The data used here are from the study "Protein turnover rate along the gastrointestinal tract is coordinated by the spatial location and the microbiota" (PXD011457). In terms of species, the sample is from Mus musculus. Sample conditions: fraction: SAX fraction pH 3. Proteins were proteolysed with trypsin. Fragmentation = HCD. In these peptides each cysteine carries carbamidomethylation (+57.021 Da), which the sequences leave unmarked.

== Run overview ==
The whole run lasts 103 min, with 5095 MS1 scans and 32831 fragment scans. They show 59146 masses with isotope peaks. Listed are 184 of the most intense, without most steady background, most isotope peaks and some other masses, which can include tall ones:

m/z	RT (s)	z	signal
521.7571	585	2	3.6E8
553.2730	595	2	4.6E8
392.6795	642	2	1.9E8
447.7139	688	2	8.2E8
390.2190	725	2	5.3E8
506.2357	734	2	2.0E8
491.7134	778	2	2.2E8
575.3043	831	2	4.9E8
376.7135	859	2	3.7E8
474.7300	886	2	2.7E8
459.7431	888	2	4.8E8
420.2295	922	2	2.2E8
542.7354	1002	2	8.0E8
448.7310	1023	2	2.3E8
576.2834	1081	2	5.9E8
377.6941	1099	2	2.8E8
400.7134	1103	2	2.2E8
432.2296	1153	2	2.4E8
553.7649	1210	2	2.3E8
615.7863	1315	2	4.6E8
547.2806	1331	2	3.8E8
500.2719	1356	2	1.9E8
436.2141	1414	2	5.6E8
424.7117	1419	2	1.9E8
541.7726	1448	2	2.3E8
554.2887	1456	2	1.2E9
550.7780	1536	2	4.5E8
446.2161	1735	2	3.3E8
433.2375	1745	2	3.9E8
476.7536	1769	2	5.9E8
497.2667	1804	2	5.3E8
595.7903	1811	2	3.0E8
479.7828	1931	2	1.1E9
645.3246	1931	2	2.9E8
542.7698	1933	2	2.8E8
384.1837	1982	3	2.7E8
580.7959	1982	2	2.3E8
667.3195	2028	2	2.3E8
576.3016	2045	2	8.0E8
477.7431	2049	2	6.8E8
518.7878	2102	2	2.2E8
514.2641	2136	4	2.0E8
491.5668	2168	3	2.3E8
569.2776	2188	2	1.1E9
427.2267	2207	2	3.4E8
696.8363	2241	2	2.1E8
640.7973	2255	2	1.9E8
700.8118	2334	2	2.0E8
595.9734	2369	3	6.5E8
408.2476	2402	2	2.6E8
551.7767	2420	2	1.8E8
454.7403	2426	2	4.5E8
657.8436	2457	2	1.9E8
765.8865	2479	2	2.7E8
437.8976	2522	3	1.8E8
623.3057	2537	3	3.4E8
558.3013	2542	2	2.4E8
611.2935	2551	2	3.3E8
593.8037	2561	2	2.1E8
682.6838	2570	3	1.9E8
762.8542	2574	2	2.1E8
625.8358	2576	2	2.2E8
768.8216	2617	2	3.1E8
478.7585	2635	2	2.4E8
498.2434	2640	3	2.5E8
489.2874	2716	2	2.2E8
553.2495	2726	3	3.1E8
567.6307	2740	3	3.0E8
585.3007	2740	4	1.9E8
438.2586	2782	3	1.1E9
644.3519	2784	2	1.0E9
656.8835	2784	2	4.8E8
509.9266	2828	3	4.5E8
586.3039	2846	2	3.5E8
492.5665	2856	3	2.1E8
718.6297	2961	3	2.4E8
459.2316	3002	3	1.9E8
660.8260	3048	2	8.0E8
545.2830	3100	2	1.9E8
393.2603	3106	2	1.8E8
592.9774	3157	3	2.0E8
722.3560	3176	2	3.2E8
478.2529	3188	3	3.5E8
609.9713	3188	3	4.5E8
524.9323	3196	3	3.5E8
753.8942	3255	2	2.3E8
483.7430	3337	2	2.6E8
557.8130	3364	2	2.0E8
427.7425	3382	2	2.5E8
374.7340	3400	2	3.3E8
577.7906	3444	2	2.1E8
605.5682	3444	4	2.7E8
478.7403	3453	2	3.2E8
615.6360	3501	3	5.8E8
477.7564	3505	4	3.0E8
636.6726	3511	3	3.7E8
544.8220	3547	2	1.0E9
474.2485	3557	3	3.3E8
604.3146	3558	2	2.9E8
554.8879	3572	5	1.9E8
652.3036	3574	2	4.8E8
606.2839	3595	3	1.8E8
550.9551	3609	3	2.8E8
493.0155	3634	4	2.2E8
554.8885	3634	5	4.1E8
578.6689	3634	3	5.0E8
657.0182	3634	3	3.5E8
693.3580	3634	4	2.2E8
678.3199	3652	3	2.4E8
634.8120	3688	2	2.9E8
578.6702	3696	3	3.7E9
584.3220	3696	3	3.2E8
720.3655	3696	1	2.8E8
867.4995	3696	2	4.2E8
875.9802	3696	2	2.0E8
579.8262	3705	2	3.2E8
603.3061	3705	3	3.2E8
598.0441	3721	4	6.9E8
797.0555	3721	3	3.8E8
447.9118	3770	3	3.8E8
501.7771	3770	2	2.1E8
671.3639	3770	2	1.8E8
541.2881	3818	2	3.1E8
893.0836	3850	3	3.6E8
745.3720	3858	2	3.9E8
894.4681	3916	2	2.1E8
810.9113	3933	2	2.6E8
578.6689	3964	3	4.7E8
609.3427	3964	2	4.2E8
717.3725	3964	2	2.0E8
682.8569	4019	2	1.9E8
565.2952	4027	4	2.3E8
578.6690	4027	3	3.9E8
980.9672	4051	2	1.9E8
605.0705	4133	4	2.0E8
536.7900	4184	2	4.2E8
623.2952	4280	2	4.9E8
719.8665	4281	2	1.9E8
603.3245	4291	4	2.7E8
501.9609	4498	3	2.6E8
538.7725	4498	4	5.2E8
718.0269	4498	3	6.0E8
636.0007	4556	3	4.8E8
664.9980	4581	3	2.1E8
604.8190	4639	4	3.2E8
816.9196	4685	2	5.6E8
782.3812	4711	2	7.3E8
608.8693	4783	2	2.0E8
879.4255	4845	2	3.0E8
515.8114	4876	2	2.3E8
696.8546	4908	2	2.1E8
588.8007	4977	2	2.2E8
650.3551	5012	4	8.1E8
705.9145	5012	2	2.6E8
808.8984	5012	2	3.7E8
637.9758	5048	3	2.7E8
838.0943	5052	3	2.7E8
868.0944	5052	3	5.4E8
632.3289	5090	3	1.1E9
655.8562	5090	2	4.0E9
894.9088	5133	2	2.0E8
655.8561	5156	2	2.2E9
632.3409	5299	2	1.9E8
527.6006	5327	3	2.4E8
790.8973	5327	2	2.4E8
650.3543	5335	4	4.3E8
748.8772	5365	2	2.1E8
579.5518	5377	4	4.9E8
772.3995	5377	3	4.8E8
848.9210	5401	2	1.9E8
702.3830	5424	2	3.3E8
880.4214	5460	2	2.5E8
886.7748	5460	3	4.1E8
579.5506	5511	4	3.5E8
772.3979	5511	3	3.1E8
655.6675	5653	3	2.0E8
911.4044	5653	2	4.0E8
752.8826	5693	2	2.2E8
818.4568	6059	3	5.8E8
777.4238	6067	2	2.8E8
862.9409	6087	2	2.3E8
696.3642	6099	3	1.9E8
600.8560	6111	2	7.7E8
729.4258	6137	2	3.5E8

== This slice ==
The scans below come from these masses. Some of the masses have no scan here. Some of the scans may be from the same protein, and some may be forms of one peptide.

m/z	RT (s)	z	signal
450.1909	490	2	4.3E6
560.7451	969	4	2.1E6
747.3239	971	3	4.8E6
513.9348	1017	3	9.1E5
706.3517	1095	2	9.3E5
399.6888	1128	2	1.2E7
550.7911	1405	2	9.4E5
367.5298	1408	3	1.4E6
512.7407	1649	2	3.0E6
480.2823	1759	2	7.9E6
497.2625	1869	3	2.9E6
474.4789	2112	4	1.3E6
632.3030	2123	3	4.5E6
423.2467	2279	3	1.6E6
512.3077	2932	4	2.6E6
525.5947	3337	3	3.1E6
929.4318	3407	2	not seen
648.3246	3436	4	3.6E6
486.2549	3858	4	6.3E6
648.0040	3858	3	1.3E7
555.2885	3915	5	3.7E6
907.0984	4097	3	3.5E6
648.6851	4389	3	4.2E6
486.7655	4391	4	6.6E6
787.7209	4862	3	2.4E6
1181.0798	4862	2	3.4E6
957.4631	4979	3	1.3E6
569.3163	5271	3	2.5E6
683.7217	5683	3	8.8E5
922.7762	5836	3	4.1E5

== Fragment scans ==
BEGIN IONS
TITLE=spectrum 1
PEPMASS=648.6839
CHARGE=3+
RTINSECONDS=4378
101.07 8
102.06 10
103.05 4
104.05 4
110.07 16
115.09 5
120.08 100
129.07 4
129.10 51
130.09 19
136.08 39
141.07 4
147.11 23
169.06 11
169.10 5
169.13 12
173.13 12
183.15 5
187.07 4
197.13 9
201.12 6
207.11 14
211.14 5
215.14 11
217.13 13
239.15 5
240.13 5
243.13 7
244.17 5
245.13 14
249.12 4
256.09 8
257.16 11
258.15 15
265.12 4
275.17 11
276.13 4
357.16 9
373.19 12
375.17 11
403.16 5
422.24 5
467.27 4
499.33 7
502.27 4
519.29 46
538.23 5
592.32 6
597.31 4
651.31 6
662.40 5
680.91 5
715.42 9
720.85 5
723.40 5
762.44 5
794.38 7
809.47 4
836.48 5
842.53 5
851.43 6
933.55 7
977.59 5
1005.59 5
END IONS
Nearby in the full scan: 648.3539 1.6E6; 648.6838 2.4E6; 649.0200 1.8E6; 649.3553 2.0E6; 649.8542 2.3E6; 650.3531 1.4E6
Best match: EGSFYTLRKFPVPFQK, 0.99
From: UDP-glucuronosyltransferase 1A1 (Ugt1a1, Q63886)
Annotated peaks: {"F immonium": 120.08, "y1-H2O": 129.10, "y4": 519.29, "Y immonium": 136.08, "y1": 147.11, "y1-NH3": 130.09, "y2-NH3": 258.15, "internal-FP": 245.13, "internal-FP-CO": 217.13, "internal-PV-CO": 169.13, "internal-PFQ": 373.19, "b2-H2O": 169.06, "internal-TL": 215.14, "y2-H2O": 257.16, "y2": 275.17, "a1": 102.06, "internal-PV": 197.13, "y6": 715.42, "b3-H2O": 256.09, "Q immonium": 101.07, "internal-TLRK": 499.33, "y11(2+)": 680.91, "b4-H2O": 403.16, "y3": 422.24, "y12(2+)": 762.44, "b2": 187.07, "internal-YT": 265.12, "y4-NH3": 502.27, "internal-FQ": 276.13}

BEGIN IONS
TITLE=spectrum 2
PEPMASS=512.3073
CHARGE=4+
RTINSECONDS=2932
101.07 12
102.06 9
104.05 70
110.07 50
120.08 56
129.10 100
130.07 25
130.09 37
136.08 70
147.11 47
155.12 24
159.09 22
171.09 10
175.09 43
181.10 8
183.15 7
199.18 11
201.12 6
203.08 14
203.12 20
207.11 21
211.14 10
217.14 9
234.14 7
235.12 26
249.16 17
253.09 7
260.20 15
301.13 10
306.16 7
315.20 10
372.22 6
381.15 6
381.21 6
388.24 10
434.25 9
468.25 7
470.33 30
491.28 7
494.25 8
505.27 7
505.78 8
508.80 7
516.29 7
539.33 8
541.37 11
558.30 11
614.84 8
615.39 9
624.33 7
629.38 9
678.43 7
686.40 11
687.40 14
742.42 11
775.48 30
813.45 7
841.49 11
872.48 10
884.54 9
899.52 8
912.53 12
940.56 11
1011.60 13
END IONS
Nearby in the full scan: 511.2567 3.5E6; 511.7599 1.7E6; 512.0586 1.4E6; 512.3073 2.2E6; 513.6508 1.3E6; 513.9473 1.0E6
Best match: MASATRVVQVVKPHAPLIK via the M+1 peak, 0.90
From: Alpha-ketoglutarate dehydrogenase component 4 (Kgd4, Q9CQX8)
Annotated peaks: {"y1-H2O": 129.10, "M immonium": 104.05, "H immonium": 110.07, "y1": 147.11, "a2": 175.09, "y1-NH3": 130.09, "y7": 775.48, "y4": 470.33, "y2": 260.20, "b2": 203.08, "Q immonium": 101.07, "y5": 541.37, "y7(2+)": 388.24, "y11(2+)": 615.39, "internal-KPHA": 434.25, "internal-PHAPLI": 629.38, "internal-PHA": 306.16, "y6": 678.43, "internal-PHAPL": 516.29}

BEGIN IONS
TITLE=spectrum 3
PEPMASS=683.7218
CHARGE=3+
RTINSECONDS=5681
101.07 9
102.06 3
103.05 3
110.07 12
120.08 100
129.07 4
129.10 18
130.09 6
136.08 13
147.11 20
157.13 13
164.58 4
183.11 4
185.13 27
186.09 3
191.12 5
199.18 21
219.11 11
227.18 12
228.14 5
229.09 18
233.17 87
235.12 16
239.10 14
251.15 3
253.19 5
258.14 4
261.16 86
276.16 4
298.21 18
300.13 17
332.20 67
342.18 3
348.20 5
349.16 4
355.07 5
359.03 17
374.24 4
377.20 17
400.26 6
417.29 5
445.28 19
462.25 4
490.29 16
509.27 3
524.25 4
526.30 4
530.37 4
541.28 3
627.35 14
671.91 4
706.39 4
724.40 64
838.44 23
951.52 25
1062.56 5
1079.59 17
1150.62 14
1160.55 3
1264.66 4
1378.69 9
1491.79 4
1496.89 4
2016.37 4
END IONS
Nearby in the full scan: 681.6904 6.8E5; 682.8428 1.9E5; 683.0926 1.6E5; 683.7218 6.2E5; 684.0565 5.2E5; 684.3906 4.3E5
Best match: LFALLLNNAQLNPHLTEK, 0.99
From: Toll-like receptor 3 (Tlr3, Q99MB1)
Annotated peaks: {"F immonium": 120.08, "a2": 233.17, "b2": 261.16, "b3": 332.20, "y6": 724.40, "internal-AL": 185.13, "y8": 951.52, "y7": 838.44, "internal-LL-CO": 199.18, "y1": 147.11, "b4": 445.28, "internal-NN": 229.09, "internal-ALL": 298.21, "y1-H2O": 129.10, "y9": 1079.59, "y3": 377.20, "internal-NNA": 300.13, "y4": 490.29, "internal-PH": 235.12, "y5": 627.35, "y10": 1150.62, "internal-AL-CO": 157.13, "H immonium": 110.07, "internal-LL": 227.18, "internal-FA": 219.11, "Q immonium": 101.07, "y1-NH3": 130.09, "internal-LN": 228.14, "y9-NH3": 1062.56, "internal-FA-CO": 191.12, "a4": 417.29, "internal-PHL": 348.20, "y13": 1491.79, "y11": 1264.66, "internal-LNPH": 462.25, "y6-H2O": 706.39, "y2": 276.16, "internal-NPH": 349.16, "y2-H2O": 258.14, "internal-HL": 251.15, "E immonium": 102.06, "internal-LNN": 342.18, "internal-NA": 186.09}

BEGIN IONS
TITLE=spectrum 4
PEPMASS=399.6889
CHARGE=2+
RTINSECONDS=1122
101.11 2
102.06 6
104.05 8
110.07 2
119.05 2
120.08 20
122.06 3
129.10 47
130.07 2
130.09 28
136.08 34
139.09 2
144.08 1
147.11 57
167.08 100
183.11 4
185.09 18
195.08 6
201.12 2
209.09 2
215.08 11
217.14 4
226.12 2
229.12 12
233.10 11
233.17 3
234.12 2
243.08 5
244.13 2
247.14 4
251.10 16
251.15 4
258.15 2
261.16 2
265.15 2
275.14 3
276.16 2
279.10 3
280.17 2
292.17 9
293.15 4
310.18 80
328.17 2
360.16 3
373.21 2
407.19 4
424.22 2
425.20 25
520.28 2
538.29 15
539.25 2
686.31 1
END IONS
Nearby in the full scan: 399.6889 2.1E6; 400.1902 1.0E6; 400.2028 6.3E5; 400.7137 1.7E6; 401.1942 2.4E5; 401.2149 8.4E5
Best match: unknown

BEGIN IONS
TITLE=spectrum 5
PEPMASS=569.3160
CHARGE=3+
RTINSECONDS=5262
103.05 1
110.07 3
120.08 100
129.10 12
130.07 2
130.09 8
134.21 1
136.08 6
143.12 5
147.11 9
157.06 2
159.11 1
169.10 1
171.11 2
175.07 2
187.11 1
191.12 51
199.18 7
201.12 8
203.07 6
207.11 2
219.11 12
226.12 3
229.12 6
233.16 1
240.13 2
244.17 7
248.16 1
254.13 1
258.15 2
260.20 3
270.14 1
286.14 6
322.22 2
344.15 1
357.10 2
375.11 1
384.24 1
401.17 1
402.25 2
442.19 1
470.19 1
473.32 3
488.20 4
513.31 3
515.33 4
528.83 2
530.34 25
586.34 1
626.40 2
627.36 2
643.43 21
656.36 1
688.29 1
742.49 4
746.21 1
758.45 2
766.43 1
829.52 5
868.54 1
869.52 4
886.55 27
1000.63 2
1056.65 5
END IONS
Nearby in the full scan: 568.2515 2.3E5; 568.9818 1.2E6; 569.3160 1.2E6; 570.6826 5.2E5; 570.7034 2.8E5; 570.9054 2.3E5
Best match: AFSDLDGIGSVLGGRIK via the M+1 peak, 0.99
From: Prominin-1 (Prom1, O54990)
Annotated peaks: {"F immonium": 120.08, "a2": 191.12, "y9": 886.55, "y5": 530.34, "y6": 643.43, "y1-H2O": 129.10, "b2": 219.11, "y1": 147.11, "y1-NH3": 130.09, "internal-DL-CO": 201.12, "internal-SD": 203.07, "internal-LDG": 286.14, "internal-DL": 229.12, "y8": 829.52, "internal-GI-CO": 143.12, "y11": 1056.65, "y7": 742.49, "y9-NH3": 869.52, "y2": 260.20, "y4": 473.32, "y5-NH3": 513.31, "internal-IGS": 258.15, "y11(2+)": 528.83, "y6(2+)": 322.22, "internal-IGS-H2O": 240.13, "internal-SD-CO": 175.07, "internal-GI": 171.11, "y6-NH3": 626.40, "internal-DLD": 344.15, "b7-H2O": 688.29, "internal-SV-H2O": 169.10, "y12(2+)": 586.34, "internal-LGGR": 384.24, "internal-SV-CO": 159.11, "internal-SV": 187.11, "internal-DLDG": 401.17, "y9-H2O": 868.54}

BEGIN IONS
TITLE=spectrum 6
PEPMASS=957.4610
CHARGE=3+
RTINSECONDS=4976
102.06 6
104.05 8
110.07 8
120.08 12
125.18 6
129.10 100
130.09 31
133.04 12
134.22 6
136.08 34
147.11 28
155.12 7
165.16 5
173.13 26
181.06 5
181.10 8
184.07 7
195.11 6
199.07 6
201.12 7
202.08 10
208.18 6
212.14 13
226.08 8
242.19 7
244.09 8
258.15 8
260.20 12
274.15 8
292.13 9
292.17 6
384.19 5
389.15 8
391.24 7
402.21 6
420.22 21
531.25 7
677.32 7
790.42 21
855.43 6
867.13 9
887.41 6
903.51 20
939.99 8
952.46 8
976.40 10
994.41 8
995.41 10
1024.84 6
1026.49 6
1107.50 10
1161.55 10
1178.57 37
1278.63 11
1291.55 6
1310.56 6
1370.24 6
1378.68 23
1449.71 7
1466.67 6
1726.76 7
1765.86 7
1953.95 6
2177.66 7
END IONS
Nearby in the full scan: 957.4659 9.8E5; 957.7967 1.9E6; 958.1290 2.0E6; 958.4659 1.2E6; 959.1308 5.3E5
Best match: KYQNEEDSLGGSLATVCDINREMLK, 0.99
From: 2-methoxy-6-polyprenyl-1,4-benzoquinol methylase, mitochondrial (Coq5, Q9CXI0)
Annotated peaks: {"y1-H2O": 129.10, "y9": 1178.57, "Y immonium": 136.08, "y1-NH3": 130.09, "y1": 147.11, "internal-SL-CO": 173.13, "y11": 1378.68, "b3": 420.22, "y6": 790.42, "y7": 903.51, "y2": 260.20, "C(cam) immonium": 133.04, "b9": 1107.50, "b8+i": 995.41, "b8-H2O": 976.40, "internal-GGS": 202.08, "internal-YQ": 292.13, "b2-H2O": 274.15, "b8": 994.41, "internal-NE": 244.09, "internal-NE-H2O": 226.08, "internal-CDI": 389.15, "internal-SLG": 258.15, "M immonium": 104.05, "internal-GGS-H2O": 184.07, "y12": 1449.71, "y3": 391.24, "internal-SL": 201.12, "y2-H2O": 242.19, "b2": 292.17, "b3-H2O": 402.21, "b12-NH3": 1291.55, "E immonium": 102.06}

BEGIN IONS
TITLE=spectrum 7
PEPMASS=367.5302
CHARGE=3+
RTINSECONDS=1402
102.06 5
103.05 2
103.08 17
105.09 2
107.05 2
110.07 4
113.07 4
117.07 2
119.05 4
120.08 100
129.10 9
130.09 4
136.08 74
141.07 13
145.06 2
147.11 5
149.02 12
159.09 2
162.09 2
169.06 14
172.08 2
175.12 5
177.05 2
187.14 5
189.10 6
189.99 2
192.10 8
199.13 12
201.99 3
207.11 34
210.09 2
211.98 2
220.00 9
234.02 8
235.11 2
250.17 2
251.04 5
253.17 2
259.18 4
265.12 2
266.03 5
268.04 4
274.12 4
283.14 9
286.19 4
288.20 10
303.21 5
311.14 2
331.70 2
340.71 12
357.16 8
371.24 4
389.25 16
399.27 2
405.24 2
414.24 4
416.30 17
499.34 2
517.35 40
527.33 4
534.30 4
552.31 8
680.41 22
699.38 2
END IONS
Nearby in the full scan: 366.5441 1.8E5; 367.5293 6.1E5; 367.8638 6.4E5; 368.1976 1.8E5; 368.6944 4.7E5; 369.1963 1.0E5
Relative to scan 1, this peptide measures about 843.46 Da lighter. Shared peaks include that scan's y1. Shifted by that mass, divided by the ion's charge: that scan's y11(2+) to 259.18 (y4(2+) here), y12(2+) to 340.71 (y5(2+) here).
Best match: EGSFYTLRK, 0.99
From: UDP-glucuronosyltransferase 1A1 (Ugt1a1, Q63886)
Annotated peaks: {"F immonium": 120.08, "Y immonium": 136.08, "y4": 517.35, "internal-SF-CO": 207.11, "y5": 680.41, "y3": 416.30, "b2-H2O": 169.06, "y5(2+)": 340.71, "internal-FY-CO": 283.14, "y1-H2O": 129.10, "y1": 147.11, "a1": 102.06, "y2": 303.21, "y4(2+)": 259.18, "y1-NH3": 130.09, "internal-YTLR": 534.30, "internal-TLR": 371.24, "y6(2+)": 414.24, "y2-NH3": 286.19, "internal-GS-CO": 117.07, "y5-H2O(2+)": 331.70, "internal-SF": 235.11, "y4-H2O": 499.34, "y4-H2O(2+)": 250.17, "y6-H2O(2+)": 405.24, "internal-GS": 145.06, "internal-YT": 265.12, "internal-FY": 311.14, "y3-NH3": 399.27}

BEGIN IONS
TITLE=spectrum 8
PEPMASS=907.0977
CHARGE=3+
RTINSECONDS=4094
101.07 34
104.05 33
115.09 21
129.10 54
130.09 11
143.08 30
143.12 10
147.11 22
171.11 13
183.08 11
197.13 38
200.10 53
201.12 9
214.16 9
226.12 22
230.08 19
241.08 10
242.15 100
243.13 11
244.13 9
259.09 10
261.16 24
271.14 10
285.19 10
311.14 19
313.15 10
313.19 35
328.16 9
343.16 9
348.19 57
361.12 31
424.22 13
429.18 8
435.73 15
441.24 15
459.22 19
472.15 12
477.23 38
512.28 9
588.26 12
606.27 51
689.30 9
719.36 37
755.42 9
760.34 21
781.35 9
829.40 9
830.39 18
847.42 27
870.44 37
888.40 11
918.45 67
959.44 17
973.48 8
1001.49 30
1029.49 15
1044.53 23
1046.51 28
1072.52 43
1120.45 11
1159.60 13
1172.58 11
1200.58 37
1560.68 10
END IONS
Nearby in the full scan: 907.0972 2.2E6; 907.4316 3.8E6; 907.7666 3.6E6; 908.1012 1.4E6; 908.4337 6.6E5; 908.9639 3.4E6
Best match: AAVAQASRDMAQMNDLQAQIEESNK, 0.99
From: Unconventional myosin-XVIIIa (Myo18a, Q9JMH9)
Annotated peaks: {"b3": 242.15, "y8": 918.45, "y3": 348.19, "y1-H2O": 129.10, "internal-AQ": 200.10, "y5": 606.27, "b11": 1072.52, "y4": 477.23, "y6": 719.36, "b9": 870.44, "b12": 1200.58, "b4": 313.19, "Q immonium": 101.07, "M immonium": 104.05, "internal-MND": 361.12, "b2": 143.08, "b10": 1001.49, "y9": 1046.51, "y7": 847.42, "y2": 261.16, "a11": 1044.53, "y1": 147.11, "a2": 115.09, "internal-ND": 230.08, "y4-H2O": 459.22, "y7-NH3": 830.39, "b9(2+)": 435.73, "y9-NH3": 1029.49, "b5": 441.24, "internal-AV": 171.11, "y10": 1159.60, "y5-H2O": 588.26, "y1-NH3": 130.09, "internal-IE": 243.13, "a12": 1172.58, "b15": 1560.68, "internal-AV-CO": 143.12, "internal-EE": 259.09, "internal-EE-H2O": 241.08, "internal-AQA": 271.14, "a4": 285.19, "y7-H2O": 829.40, "a3": 214.16, "internal-NDL": 343.16, "b6": 512.28, "b8": 755.42, "internal-QAQ": 328.16, "y2-NH3": 244.13, "a10": 973.48}

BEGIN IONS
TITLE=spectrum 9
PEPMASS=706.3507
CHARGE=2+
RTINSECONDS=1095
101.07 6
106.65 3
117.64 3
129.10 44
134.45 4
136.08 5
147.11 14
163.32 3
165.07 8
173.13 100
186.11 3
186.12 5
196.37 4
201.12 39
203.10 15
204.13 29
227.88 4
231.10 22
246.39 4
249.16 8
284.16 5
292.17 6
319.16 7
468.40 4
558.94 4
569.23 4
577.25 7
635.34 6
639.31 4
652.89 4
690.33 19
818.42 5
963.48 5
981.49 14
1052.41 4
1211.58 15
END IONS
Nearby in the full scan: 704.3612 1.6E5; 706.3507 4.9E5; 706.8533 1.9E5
Best match: TVTEYKIEEDGK, 0.99
From: Eukaryotic translation initiation factor 3 subunit G (Eif3g, Q9Z1D1)
Annotated peaks: {"a2": 173.13, "y1-H2O": 129.10, "b2": 201.12, "y2": 204.13, "internal-TE": 231.10, "y6": 690.33, "y10": 1211.58, "internal-TE-CO": 203.10, "y1": 147.11, "y8": 981.49, "y5": 577.25, "y3": 319.16, "internal-YK": 292.17, "Y immonium": 136.08, "y2-H2O": 186.12, "y8-H2O": 963.48, "y7": 818.42, "b3-H2O": 284.16}

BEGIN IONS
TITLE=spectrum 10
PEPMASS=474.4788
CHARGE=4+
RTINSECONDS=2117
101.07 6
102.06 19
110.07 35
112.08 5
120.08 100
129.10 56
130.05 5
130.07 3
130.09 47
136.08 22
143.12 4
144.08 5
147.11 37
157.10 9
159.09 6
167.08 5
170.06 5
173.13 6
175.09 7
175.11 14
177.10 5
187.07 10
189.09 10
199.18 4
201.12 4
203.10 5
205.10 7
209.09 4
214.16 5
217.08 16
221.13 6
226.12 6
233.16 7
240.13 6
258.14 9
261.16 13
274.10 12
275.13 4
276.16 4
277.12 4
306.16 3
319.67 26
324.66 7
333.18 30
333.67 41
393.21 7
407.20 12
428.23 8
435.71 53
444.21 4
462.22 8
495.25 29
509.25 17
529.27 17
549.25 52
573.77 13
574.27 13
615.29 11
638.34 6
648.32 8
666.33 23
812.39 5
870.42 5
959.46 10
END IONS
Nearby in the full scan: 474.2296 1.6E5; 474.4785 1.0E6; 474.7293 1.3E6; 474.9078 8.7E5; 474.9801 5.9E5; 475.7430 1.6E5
Best match: RAAETHFGFETVSEGEK, 0.99
From: 2-methoxy-6-polyprenyl-1,4-benzoquinol methylase, mitochondrial (Coq5, Q9CXI0)
Annotated peaks: {"F immonium": 120.08, "y1-H2O": 129.10, "b8(2+)": 435.71, "y5": 549.25, "y1-NH3": 130.09, "b6(2+)": 333.67, "y1": 147.11, "H immonium": 110.07, "y3": 333.18, "b6": 666.33, "E immonium": 102.06, "b9(2+)": 509.25, "b5": 529.27, "internal-SE": 217.08, "b10(2+)+i": 574.27, "b10(2+)": 573.77, "b7(2+)": 407.20, "internal-SEG": 274.10, "y11(2+)": 615.29, "internal-SE-CO": 189.09, "internal-EG": 187.07, "y2-H2O": 258.14, "b4": 428.23, "y6": 648.32, "y4": 462.22, "internal-FG": 205.10, "y6(2+)": 324.66, "a6": 638.34, "internal-TV-CO": 173.13, "internal-FG-CO": 177.10, "b8": 870.42, "y4-H2O": 444.21, "y5(2+)": 275.13, "y2": 276.16, "internal-FE": 277.12, "internal-TV": 201.12}

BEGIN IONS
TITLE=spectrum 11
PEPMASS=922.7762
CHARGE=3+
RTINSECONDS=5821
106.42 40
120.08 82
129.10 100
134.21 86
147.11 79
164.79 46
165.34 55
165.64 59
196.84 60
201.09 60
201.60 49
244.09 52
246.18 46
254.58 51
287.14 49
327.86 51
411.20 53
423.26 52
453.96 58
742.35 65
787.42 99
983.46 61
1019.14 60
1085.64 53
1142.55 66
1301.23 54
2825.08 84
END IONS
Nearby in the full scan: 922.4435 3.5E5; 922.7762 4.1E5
Best match: no peptide assigned

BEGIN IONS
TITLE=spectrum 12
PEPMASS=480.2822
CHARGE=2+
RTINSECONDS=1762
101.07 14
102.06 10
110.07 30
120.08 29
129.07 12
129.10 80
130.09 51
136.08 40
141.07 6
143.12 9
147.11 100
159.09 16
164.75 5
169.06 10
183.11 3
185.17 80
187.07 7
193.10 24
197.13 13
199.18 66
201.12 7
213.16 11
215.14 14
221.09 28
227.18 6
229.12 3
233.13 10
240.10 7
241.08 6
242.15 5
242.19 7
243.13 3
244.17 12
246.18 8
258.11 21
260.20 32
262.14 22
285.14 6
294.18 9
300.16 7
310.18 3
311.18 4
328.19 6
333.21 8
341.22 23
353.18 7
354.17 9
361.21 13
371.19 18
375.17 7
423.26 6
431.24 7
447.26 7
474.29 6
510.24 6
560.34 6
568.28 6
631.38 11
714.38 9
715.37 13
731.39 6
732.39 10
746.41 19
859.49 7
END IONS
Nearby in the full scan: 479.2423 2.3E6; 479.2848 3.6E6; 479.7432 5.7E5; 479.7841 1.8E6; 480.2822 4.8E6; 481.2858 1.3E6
Best match: unknown

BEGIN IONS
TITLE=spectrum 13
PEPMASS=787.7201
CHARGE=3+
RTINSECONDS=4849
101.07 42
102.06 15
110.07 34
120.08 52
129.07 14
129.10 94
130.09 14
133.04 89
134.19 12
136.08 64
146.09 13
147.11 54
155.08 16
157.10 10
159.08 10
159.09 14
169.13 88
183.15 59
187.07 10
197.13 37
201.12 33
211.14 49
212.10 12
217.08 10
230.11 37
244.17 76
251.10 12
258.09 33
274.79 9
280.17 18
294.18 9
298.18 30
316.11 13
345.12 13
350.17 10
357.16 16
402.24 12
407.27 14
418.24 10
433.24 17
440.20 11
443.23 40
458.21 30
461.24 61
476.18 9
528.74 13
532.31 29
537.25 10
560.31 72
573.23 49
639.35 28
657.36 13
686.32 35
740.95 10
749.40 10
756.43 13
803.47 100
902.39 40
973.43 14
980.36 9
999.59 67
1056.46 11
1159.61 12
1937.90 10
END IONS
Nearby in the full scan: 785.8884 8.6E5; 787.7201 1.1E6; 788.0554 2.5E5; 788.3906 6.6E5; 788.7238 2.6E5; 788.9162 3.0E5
Best match: LPCSLDSEATQCPVPLSYVPK, 0.98
From: UDP-glucuronosyltransferase 1A1 (Ugt1a1, Q63886)
Annotated peaks: {"y7": 803.47, "y1-H2O": 129.10, "C(cam) immonium": 133.04, "y2": 244.17, "internal-PLSYV": 560.31, "y9": 999.59, "Y immonium": 136.08, "internal-PLSY": 461.24, "a2": 183.15, "y1": 147.11, "b2": 211.14, "internal-PCSLD": 573.23, "Q immonium": 101.07, "b8": 902.39, "b6": 686.32, "internal-PLS": 298.18, "b4": 458.21, "internal-PLS-H2O": 280.17, "internal-CPV": 357.16, "E immonium": 102.06, "b9": 973.43, "internal-PVPL": 407.27, "y1-NH3": 130.09, "internal-PCS": 345.12, "internal-PVPLSY": 657.36, "y7(2+)": 402.24, "y10": 1159.61, "b10-H2O": 1056.46, "b4-H2O": 440.20, "internal-SYV": 350.17, "internal-CSLD": 476.18, "internal-PVP": 294.18}

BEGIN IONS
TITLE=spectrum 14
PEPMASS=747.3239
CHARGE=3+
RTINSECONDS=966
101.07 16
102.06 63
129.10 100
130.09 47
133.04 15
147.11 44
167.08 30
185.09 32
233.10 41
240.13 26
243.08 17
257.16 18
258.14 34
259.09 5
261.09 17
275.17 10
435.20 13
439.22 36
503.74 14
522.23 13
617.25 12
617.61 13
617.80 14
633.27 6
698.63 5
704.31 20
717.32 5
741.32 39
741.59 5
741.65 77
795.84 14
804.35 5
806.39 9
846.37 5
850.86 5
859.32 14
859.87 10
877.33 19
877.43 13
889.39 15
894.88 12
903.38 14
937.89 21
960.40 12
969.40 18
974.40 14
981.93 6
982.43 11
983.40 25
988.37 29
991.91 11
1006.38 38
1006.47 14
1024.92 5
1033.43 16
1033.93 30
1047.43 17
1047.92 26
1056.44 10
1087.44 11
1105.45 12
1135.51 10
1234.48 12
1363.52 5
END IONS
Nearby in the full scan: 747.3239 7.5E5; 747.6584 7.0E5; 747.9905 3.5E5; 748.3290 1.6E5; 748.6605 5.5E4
Best match: EMESRDEEVEEARQSCQK, 0.99
From: Unconventional myosin-XVIIIa (Myo18a, Q9JMH9)
Annotated peaks: {"y1-H2O": 129.10, "prec-NH3(3+)": 741.65, "a1": 102.06, "y1-NH3": 130.09, "y1": 147.11, "a2": 233.10, "prec-H2O(3+)": 741.32, "b8": 1006.38, "y7(2+)": 439.22, "y2-NH3": 258.14, "b8-H2O": 988.37, "b17(2+)+i": 1047.92, "b16(2+)": 983.40, "y17(3+)": 704.31, "b7": 877.33, "y2-H2O": 257.16, "b17(2+)": 1047.43, "b2": 261.09, "b2-H2O": 243.08, "Q immonium": 101.07, "C(cam) immonium": 133.04, "y10(2+)": 617.80, "b7-H2O": 859.32, "b15(2+)": 903.38, "b13(2+)": 795.84, "y8": 1006.47, "y8(2+)": 503.74, "b16-H2O(2+)": 974.40, "y3": 435.20, "y7": 877.43, "y15(3+)": 617.61, "y4": 522.23, "b9": 1105.45, "b10": 1234.48, "b9-H2O": 1087.44, "y16-NH3(2+)+i": 982.43, "b14(2+)": 859.87, "y9": 1135.51, "y2": 275.17, "y6": 806.39, "b5": 633.27, "y16-NH3(2+)": 981.93, "b11": 1363.52, "y13(2+)": 804.35, "internal-EE": 259.09, "b14-H2O(2+)": 850.86}

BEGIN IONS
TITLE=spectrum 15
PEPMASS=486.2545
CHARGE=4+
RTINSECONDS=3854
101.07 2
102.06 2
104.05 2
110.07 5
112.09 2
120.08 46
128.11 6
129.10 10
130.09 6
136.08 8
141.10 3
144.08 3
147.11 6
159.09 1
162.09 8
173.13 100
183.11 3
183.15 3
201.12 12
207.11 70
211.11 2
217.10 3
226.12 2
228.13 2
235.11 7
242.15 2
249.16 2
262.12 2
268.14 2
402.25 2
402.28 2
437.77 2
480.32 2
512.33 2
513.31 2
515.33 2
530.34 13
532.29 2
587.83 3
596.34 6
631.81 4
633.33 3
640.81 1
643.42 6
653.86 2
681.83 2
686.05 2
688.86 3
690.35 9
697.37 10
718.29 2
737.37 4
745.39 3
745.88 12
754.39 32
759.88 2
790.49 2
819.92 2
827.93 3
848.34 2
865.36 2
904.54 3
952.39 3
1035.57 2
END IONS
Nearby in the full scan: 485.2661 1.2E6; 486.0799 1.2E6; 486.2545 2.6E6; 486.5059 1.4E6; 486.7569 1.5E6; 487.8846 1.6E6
Best match: SLSFNSDRMNFLQRVK, 0.99
From: UDP-glucuronosyltransferase 1A1 (Ugt1a1, Q63886)
Annotated peaks: {"a2": 173.13, "internal-SF-CO": 207.11, "F immonium": 120.08, "y12(2+)": 754.39, "y4": 530.34, "b2": 201.12, "y12-NH3(2+)": 745.88, "y11(2+)": 697.37, "y1-H2O": 129.10, "internal-SF": 235.11, "y5": 643.42, "y1-NH3": 130.09, "y1": 147.11, "y9(2+)": 596.34, "y9-NH3(2+)": 587.83, "b2-H2O": 183.11, "y13(2+)": 827.93, "internal-SF-H2O": 217.10, "y11-NH3(2+)": 688.86, "y12-H2O(2+)": 745.39, "y7": 904.54, "y6": 790.49, "M immonium": 104.05, "y4-H2O": 512.33, "y10(2+)": 653.86, "internal-FN": 262.12, "R-NH3 immonium": 112.09, "Q immonium": 101.07, "y8": 1035.57, "y3": 402.28, "y4-NH3": 513.31, "internal-LQ": 242.15}

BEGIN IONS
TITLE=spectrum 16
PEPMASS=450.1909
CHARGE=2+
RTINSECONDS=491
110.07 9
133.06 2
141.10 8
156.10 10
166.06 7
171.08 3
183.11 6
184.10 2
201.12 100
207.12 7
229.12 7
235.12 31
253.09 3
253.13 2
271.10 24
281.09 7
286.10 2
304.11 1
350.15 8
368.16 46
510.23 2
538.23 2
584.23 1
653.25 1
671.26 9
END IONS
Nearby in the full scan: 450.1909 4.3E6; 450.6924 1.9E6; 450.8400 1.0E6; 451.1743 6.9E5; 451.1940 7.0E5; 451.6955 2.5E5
Best match: DISTDPHD, 0.99
From: Transmembrane protein 141 (Tmem141, A2AJB2)
Annotated peaks: {"a2": 201.12, "y3": 368.16, "internal-PH": 235.12, "y2": 271.10, "H immonium": 110.07, "y6": 671.26, "y3-H2O": 350.15, "b2": 229.12, "internal-PH-CO": 207.12, "y2-H2O": 253.09, "internal-STD-H2O": 286.10, "internal-STD": 304.11, "y6-H2O": 653.25, "y5": 584.23}

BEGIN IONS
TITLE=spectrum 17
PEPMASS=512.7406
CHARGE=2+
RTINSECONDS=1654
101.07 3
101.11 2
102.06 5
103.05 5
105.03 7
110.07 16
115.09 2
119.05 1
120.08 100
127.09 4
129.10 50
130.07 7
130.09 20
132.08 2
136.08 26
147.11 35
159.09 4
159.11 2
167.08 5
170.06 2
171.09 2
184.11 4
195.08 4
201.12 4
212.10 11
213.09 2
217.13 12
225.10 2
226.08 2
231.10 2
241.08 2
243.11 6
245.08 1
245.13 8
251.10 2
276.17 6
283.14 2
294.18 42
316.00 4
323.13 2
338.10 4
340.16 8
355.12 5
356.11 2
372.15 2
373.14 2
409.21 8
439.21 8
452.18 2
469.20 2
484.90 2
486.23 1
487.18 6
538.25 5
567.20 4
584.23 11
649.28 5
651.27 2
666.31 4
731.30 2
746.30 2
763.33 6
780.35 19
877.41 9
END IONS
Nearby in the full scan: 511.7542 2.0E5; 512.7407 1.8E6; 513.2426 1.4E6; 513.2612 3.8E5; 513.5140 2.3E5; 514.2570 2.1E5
Best match: FPNQEDFK, 0.99
From: 2-methoxy-6-polyprenyl-1,4-benzoquinol methylase, mitochondrial (Coq5, Q9CXI0)
Annotated peaks: {"F immonium": 120.08, "y1-H2O": 129.10, "y2": 294.18, "y1": 147.11, "y1-NH3": 130.09, "y6": 780.35, "a2": 217.13, "internal-PN": 212.10, "internal-PNQED": 584.23, "y7": 877.41, "y3": 409.21, "b2": 245.13, "internal-PNQ": 340.16, "y7(2+)": 439.21, "internal-NQED": 487.18, "internal-NQ": 243.11, "y6-NH3": 763.33, "y2-H2O": 276.17, "y5-NH3": 649.28, "internal-QED-H2O": 355.12, "y4": 538.25, "E immonium": 102.06, "internal-PN-CO": 184.11, "y5": 666.31, "Q immonium": 101.07, "internal-PNQE": 469.20, "internal-QED": 373.14, "b6": 731.30, "K immonium": 101.11, "internal-NQE": 372.15, "internal-ED": 245.08}

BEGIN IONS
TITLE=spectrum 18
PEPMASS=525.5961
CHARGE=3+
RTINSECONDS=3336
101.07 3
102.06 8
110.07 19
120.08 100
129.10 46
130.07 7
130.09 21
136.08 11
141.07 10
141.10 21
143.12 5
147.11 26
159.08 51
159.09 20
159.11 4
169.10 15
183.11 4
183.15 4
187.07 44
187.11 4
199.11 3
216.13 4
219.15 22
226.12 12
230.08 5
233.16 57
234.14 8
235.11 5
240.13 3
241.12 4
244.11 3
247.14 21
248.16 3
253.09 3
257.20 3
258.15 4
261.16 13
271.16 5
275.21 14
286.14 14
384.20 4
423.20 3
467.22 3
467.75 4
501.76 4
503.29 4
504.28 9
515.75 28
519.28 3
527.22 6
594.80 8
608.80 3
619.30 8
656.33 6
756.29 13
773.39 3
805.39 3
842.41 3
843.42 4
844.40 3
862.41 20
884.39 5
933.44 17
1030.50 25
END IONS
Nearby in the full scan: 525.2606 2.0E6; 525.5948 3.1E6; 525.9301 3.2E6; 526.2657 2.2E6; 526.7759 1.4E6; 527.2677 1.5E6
Best match: unidentified

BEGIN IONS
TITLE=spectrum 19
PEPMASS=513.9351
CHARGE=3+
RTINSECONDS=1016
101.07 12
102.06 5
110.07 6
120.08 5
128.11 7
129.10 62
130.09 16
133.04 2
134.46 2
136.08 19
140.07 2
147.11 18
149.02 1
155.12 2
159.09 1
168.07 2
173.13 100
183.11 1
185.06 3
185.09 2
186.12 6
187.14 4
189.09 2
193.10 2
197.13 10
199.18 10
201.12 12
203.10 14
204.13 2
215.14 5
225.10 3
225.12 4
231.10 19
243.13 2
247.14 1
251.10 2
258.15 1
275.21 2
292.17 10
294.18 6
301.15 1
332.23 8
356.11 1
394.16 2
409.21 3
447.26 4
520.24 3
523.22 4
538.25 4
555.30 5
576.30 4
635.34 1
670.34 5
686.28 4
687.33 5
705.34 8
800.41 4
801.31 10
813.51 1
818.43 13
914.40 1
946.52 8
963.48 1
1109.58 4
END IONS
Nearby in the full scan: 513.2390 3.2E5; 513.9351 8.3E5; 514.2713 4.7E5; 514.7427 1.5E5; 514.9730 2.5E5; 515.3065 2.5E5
Compared with scan 9, this peptide measures about 128.10 Da heavier. Shared peaks include scan 9's b2 and y1. Shifted by that mass: that scan's y2 to 332.23 (y3 here), y3 to 447.26 (y4 here), y5 to 705.34 (y6 here), y6 to 818.43 (y7 here), y7 to 946.52 (y8 here).
Best match: TVTEYKIEEDGKK, 0.99
From: Eukaryotic translation initiation factor 3 subunit G (Eif3g, Q9Z1D1)
Annotated peaks: {"a2": 173.13, "y1-H2O": 129.10, "internal-TE": 231.10, "Y immonium": 136.08, "y1": 147.11, "y1-NH3": 130.09, "internal-TE-CO": 203.10, "y7": 818.43, "b2": 201.12, "internal-YK": 292.17, "y3": 332.23, "y6": 705.34, "y8": 946.52, "internal-GK": 186.12, "E immonium": 102.06, "y9(2+)": 555.30, "internal-IE-CO": 215.14, "y11(2+)": 670.34, "y6-H2O": 687.33, "y5": 576.30, "internal-IE-H2O": 225.12, "y7-H2O": 800.41, "y9": 1109.58, "y4": 447.26, "internal-TEY": 394.16, "y2": 275.21, "internal-IE": 243.13, "b2-H2O": 183.11, "internal-DGK": 301.15}

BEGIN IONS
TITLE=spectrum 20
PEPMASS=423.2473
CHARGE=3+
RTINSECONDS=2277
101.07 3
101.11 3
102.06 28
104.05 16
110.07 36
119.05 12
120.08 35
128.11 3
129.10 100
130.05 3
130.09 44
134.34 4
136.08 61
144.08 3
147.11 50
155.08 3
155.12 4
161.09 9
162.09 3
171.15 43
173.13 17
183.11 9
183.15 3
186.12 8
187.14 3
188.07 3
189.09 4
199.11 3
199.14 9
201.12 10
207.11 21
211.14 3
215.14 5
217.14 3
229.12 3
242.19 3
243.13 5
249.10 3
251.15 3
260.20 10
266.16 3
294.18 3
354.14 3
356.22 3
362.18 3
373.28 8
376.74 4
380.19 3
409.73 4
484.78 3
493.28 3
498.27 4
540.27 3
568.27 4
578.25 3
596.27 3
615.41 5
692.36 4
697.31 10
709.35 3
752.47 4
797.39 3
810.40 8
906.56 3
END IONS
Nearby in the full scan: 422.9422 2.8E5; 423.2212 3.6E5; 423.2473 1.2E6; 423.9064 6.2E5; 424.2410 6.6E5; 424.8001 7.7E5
Best match: VVTSEHLELLK, 0.99
From: Aprataxin (Aptx, Q7TQC5)
Annotated peaks: {"y1-H2O": 129.10, "y1": 147.11, "y1-NH3": 130.09, "a2": 171.15, "H immonium": 110.07, "E immonium": 102.06, "y2": 260.20, "b2": 199.14, "y3": 373.28, "y5": 615.41, "y6": 752.47, "y6(2+)": 376.74, "internal-SEH": 354.14, "internal-EHL": 380.19, "y2-H2O": 242.19, "K immonium": 101.11, "internal-LEL": 356.22, "y8(2+)": 484.78, "y3(2+)": 187.14, "internal-HLEL": 493.28, "internal-EHL-H2O": 362.18}

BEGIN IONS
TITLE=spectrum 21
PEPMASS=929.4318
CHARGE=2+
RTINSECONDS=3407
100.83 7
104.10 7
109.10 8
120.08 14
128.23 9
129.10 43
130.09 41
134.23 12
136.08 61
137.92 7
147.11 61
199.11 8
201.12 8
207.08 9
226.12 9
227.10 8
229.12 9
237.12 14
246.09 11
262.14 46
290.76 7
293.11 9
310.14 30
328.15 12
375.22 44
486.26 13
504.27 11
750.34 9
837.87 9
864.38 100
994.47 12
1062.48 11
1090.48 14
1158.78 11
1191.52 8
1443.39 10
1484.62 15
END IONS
Best match: [Acetyl]-STRESFNPETYELDK, 0.99
From: Selenide, water dikinase 1 (Sephs1, Q8BH69)
Annotated peaks: {"b7": 864.38, "y1": 147.11, "Y immonium": 136.08, "y2": 262.14, "y3": 375.22, "y1-H2O": 129.10, "y1-NH3": 130.09, "internal-PET-H2O": 310.14, "F immonium": 120.08, "b9": 1090.48, "y4-H2O": 486.26, "y8": 994.47, "internal-PET": 328.15, "y4": 504.27, "a9": 1062.48, "internal-YE": 293.11, "b6": 750.34, "internal-LD": 229.12, "internal-PE-CO": 199.11, "b10": 1191.52, "internal-PE": 227.10, "internal-LD-CO": 201.12}

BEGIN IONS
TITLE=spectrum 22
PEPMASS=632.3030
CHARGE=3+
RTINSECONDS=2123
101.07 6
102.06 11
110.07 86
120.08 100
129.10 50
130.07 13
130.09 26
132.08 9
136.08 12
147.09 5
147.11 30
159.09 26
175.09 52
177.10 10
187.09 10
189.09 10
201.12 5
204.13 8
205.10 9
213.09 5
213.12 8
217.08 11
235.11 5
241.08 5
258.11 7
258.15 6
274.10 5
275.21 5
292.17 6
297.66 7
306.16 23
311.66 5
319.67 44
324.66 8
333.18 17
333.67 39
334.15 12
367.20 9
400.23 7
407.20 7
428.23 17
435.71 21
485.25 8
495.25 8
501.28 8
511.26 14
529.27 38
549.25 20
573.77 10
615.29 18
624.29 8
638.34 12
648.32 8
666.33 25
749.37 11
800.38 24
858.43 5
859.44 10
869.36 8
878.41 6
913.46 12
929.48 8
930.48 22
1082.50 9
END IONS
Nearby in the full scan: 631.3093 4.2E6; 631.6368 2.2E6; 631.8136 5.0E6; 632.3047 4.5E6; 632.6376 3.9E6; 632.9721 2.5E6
Same neutral mass as scan 10, in a different charge state and at about the same time. Shared peaks include scan 10's b8(2+), b10(2+), y1, y3, y5, y6, y6(2+) and y11(2+).
Best match: RAAETHFGFETVSEGEK, 0.99
From: 2-methoxy-6-polyprenyl-1,4-benzoquinol methylase, mitochondrial (Coq5, Q9CXI0)
Annotated peaks: {"F immonium": 120.08, "H immonium": 110.07, "y1-H2O": 129.10, "b6(2+)": 333.67, "b5": 529.27, "y1": 147.11, "y1-NH3": 130.09, "b6": 666.33, "b8(2+)": 435.71, "y5": 549.25, "y11(2+)": 615.29, "b4": 428.23, "y3": 333.18, "b5-H2O": 511.26, "a6": 638.34, "internal-SE": 217.08, "E immonium": 102.06, "y7": 749.37, "b10(2+)": 573.77, "internal-FG-CO": 177.10, "internal-SE-CO": 189.09, "y10": 1082.50, "internal-FG": 205.10, "y6": 648.32, "y6(2+)": 324.66, "b11(2+)": 624.29, "a5": 501.28, "a4": 400.23, "b7(2+)": 407.20, "y2-H2O": 258.15, "y8": 878.41, "internal-TV": 201.12, "internal-SEG": 274.10}

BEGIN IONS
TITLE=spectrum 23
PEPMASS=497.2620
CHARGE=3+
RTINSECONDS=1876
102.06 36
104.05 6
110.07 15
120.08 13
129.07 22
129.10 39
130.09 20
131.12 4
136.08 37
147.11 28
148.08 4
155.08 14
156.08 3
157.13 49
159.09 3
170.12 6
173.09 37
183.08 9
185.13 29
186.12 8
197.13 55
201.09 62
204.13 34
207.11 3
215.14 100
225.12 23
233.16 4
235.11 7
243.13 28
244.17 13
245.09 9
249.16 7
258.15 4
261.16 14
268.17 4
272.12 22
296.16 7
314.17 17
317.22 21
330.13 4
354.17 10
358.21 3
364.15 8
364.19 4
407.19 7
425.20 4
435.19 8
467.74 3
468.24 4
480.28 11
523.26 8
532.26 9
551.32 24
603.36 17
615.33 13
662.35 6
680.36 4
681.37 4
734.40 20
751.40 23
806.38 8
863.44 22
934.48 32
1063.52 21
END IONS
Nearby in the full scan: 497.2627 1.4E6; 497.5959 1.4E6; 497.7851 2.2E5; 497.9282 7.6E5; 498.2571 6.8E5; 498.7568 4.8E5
Best match: IAEIEAEMARTQK, 0.99
From: Developmentally-regulated GTP-binding protein 1 (Drg1, P32233)
Annotated peaks: {"a2": 157.13, "y1-H2O": 129.10, "E immonium": 102.06, "y8": 934.48, "b2": 185.13, "y1": 147.11, "y7": 863.44, "y9": 1063.52, "y6": 734.40, "y1-NH3": 130.09, "y5": 603.36, "b3": 314.17, "y9(2+)": 532.26, "y9-H2O(2+)": 523.26, "b3-H2O": 296.16, "M immonium": 104.05, "internal-EAE": 330.13, "y2-NH3": 258.15, "y8(2+)+i": 468.24, "y3-H2O": 358.21, "y8(2+)": 467.74}
Apparently also in the isolation window: EIAEAYLGK [z=2] - y2 204.13, b2 243.13, y3 317.22, y4 480.28, y5 551.32, y6 680.36, y7 751.40

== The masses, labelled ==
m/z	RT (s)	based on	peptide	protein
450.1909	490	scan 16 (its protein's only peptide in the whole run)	DISTDPHD	Tmem141 (rests on one peptide)
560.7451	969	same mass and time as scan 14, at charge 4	EMESRDEEVEEARQSCQK	Myo18a
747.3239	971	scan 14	EMESRDEEVEEARQSCQK	Myo18a
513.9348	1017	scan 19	TVTEYKIEEDGKK	Eif3g
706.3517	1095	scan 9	TVTEYKIEEDGK	Eif3g
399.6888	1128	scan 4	not assigned	-
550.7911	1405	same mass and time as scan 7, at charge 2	EGSFYTLRK	Ugt1a1
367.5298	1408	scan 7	EGSFYTLRK	Ugt1a1
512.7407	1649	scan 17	FPNQEDFK	Coq5
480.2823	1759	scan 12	not assigned	-
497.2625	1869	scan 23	IAEIEAEMARTQK	Drg1
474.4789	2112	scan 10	RAAETHFGFETVSEGEK	Coq5
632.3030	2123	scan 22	RAAETHFGFETVSEGEK	Coq5
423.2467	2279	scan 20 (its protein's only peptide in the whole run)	VVTSEHLELLK	Aptx (rests on one peptide)
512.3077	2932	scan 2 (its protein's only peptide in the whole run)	MASATRVVQVVKPHAPLIK via the M+1 peak	Kgd4 (rests on one peptide)
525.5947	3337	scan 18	not assigned	-
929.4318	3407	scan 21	[Acetyl]-STRESFNPETYELDK	Sephs1
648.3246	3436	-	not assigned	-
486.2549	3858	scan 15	SLSFNSDRMNFLQRVK	Ugt1a1
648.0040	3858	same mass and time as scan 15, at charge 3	SLSFNSDRMNFLQRVK	Ugt1a1
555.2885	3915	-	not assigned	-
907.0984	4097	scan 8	AAVAQASRDMAQMNDLQAQIEESNK	Myo18a
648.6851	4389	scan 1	EGSFYTLRKFPVPFQK	Ugt1a1
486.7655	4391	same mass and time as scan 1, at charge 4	EGSFYTLRKFPVPFQK	Ugt1a1
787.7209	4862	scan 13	LPCSLDSEATQCPVPLSYVPK	Ugt1a1
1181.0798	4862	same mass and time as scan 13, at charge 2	LPCSLDSEATQCPVPLSYVPK	Ugt1a1
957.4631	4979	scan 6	KYQNEEDSLGGSLATVCDINREMLK	Coq5
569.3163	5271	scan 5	AFSDLDGIGSVLGGRIK via the M+1 peak	Prom1
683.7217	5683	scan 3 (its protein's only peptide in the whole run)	LFALLLNNAQLNPHLTEK	Tlr3 (rests on one peptide)
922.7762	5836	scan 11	not assigned	-

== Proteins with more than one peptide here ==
- Scans 1, 7, 13 and 15: 4 peptides of UDP-glucuronosyltransferase 1A1 (Ugt1a1, Q63886). These scans cover residues 72-87 and 177-213 of its 535 residues.
- Scans 6, 10, 17 and 22: 3 peptides of 2-methoxy-6-polyprenyl-1,4-benzoquinol methylase, mitochondrial (Coq5, Q9CXI0). These scans cover residues 48-64, 154-178 and 291-298 of its 327 residues.
- Scans 8 and 14: 2 peptides of Unconventional myosin-XVIIIa (Myo18a, Q9JMH9). These scans cover residues 1585-1602 and 1760-1784 of its 2050 residues.
- Scans 9 and 19: 2 peptides of Eukaryotic translation initiation factor 3 subunit G (Eif3g, Q9Z1D1). These scans cover residues 66-78 of its 320 residues.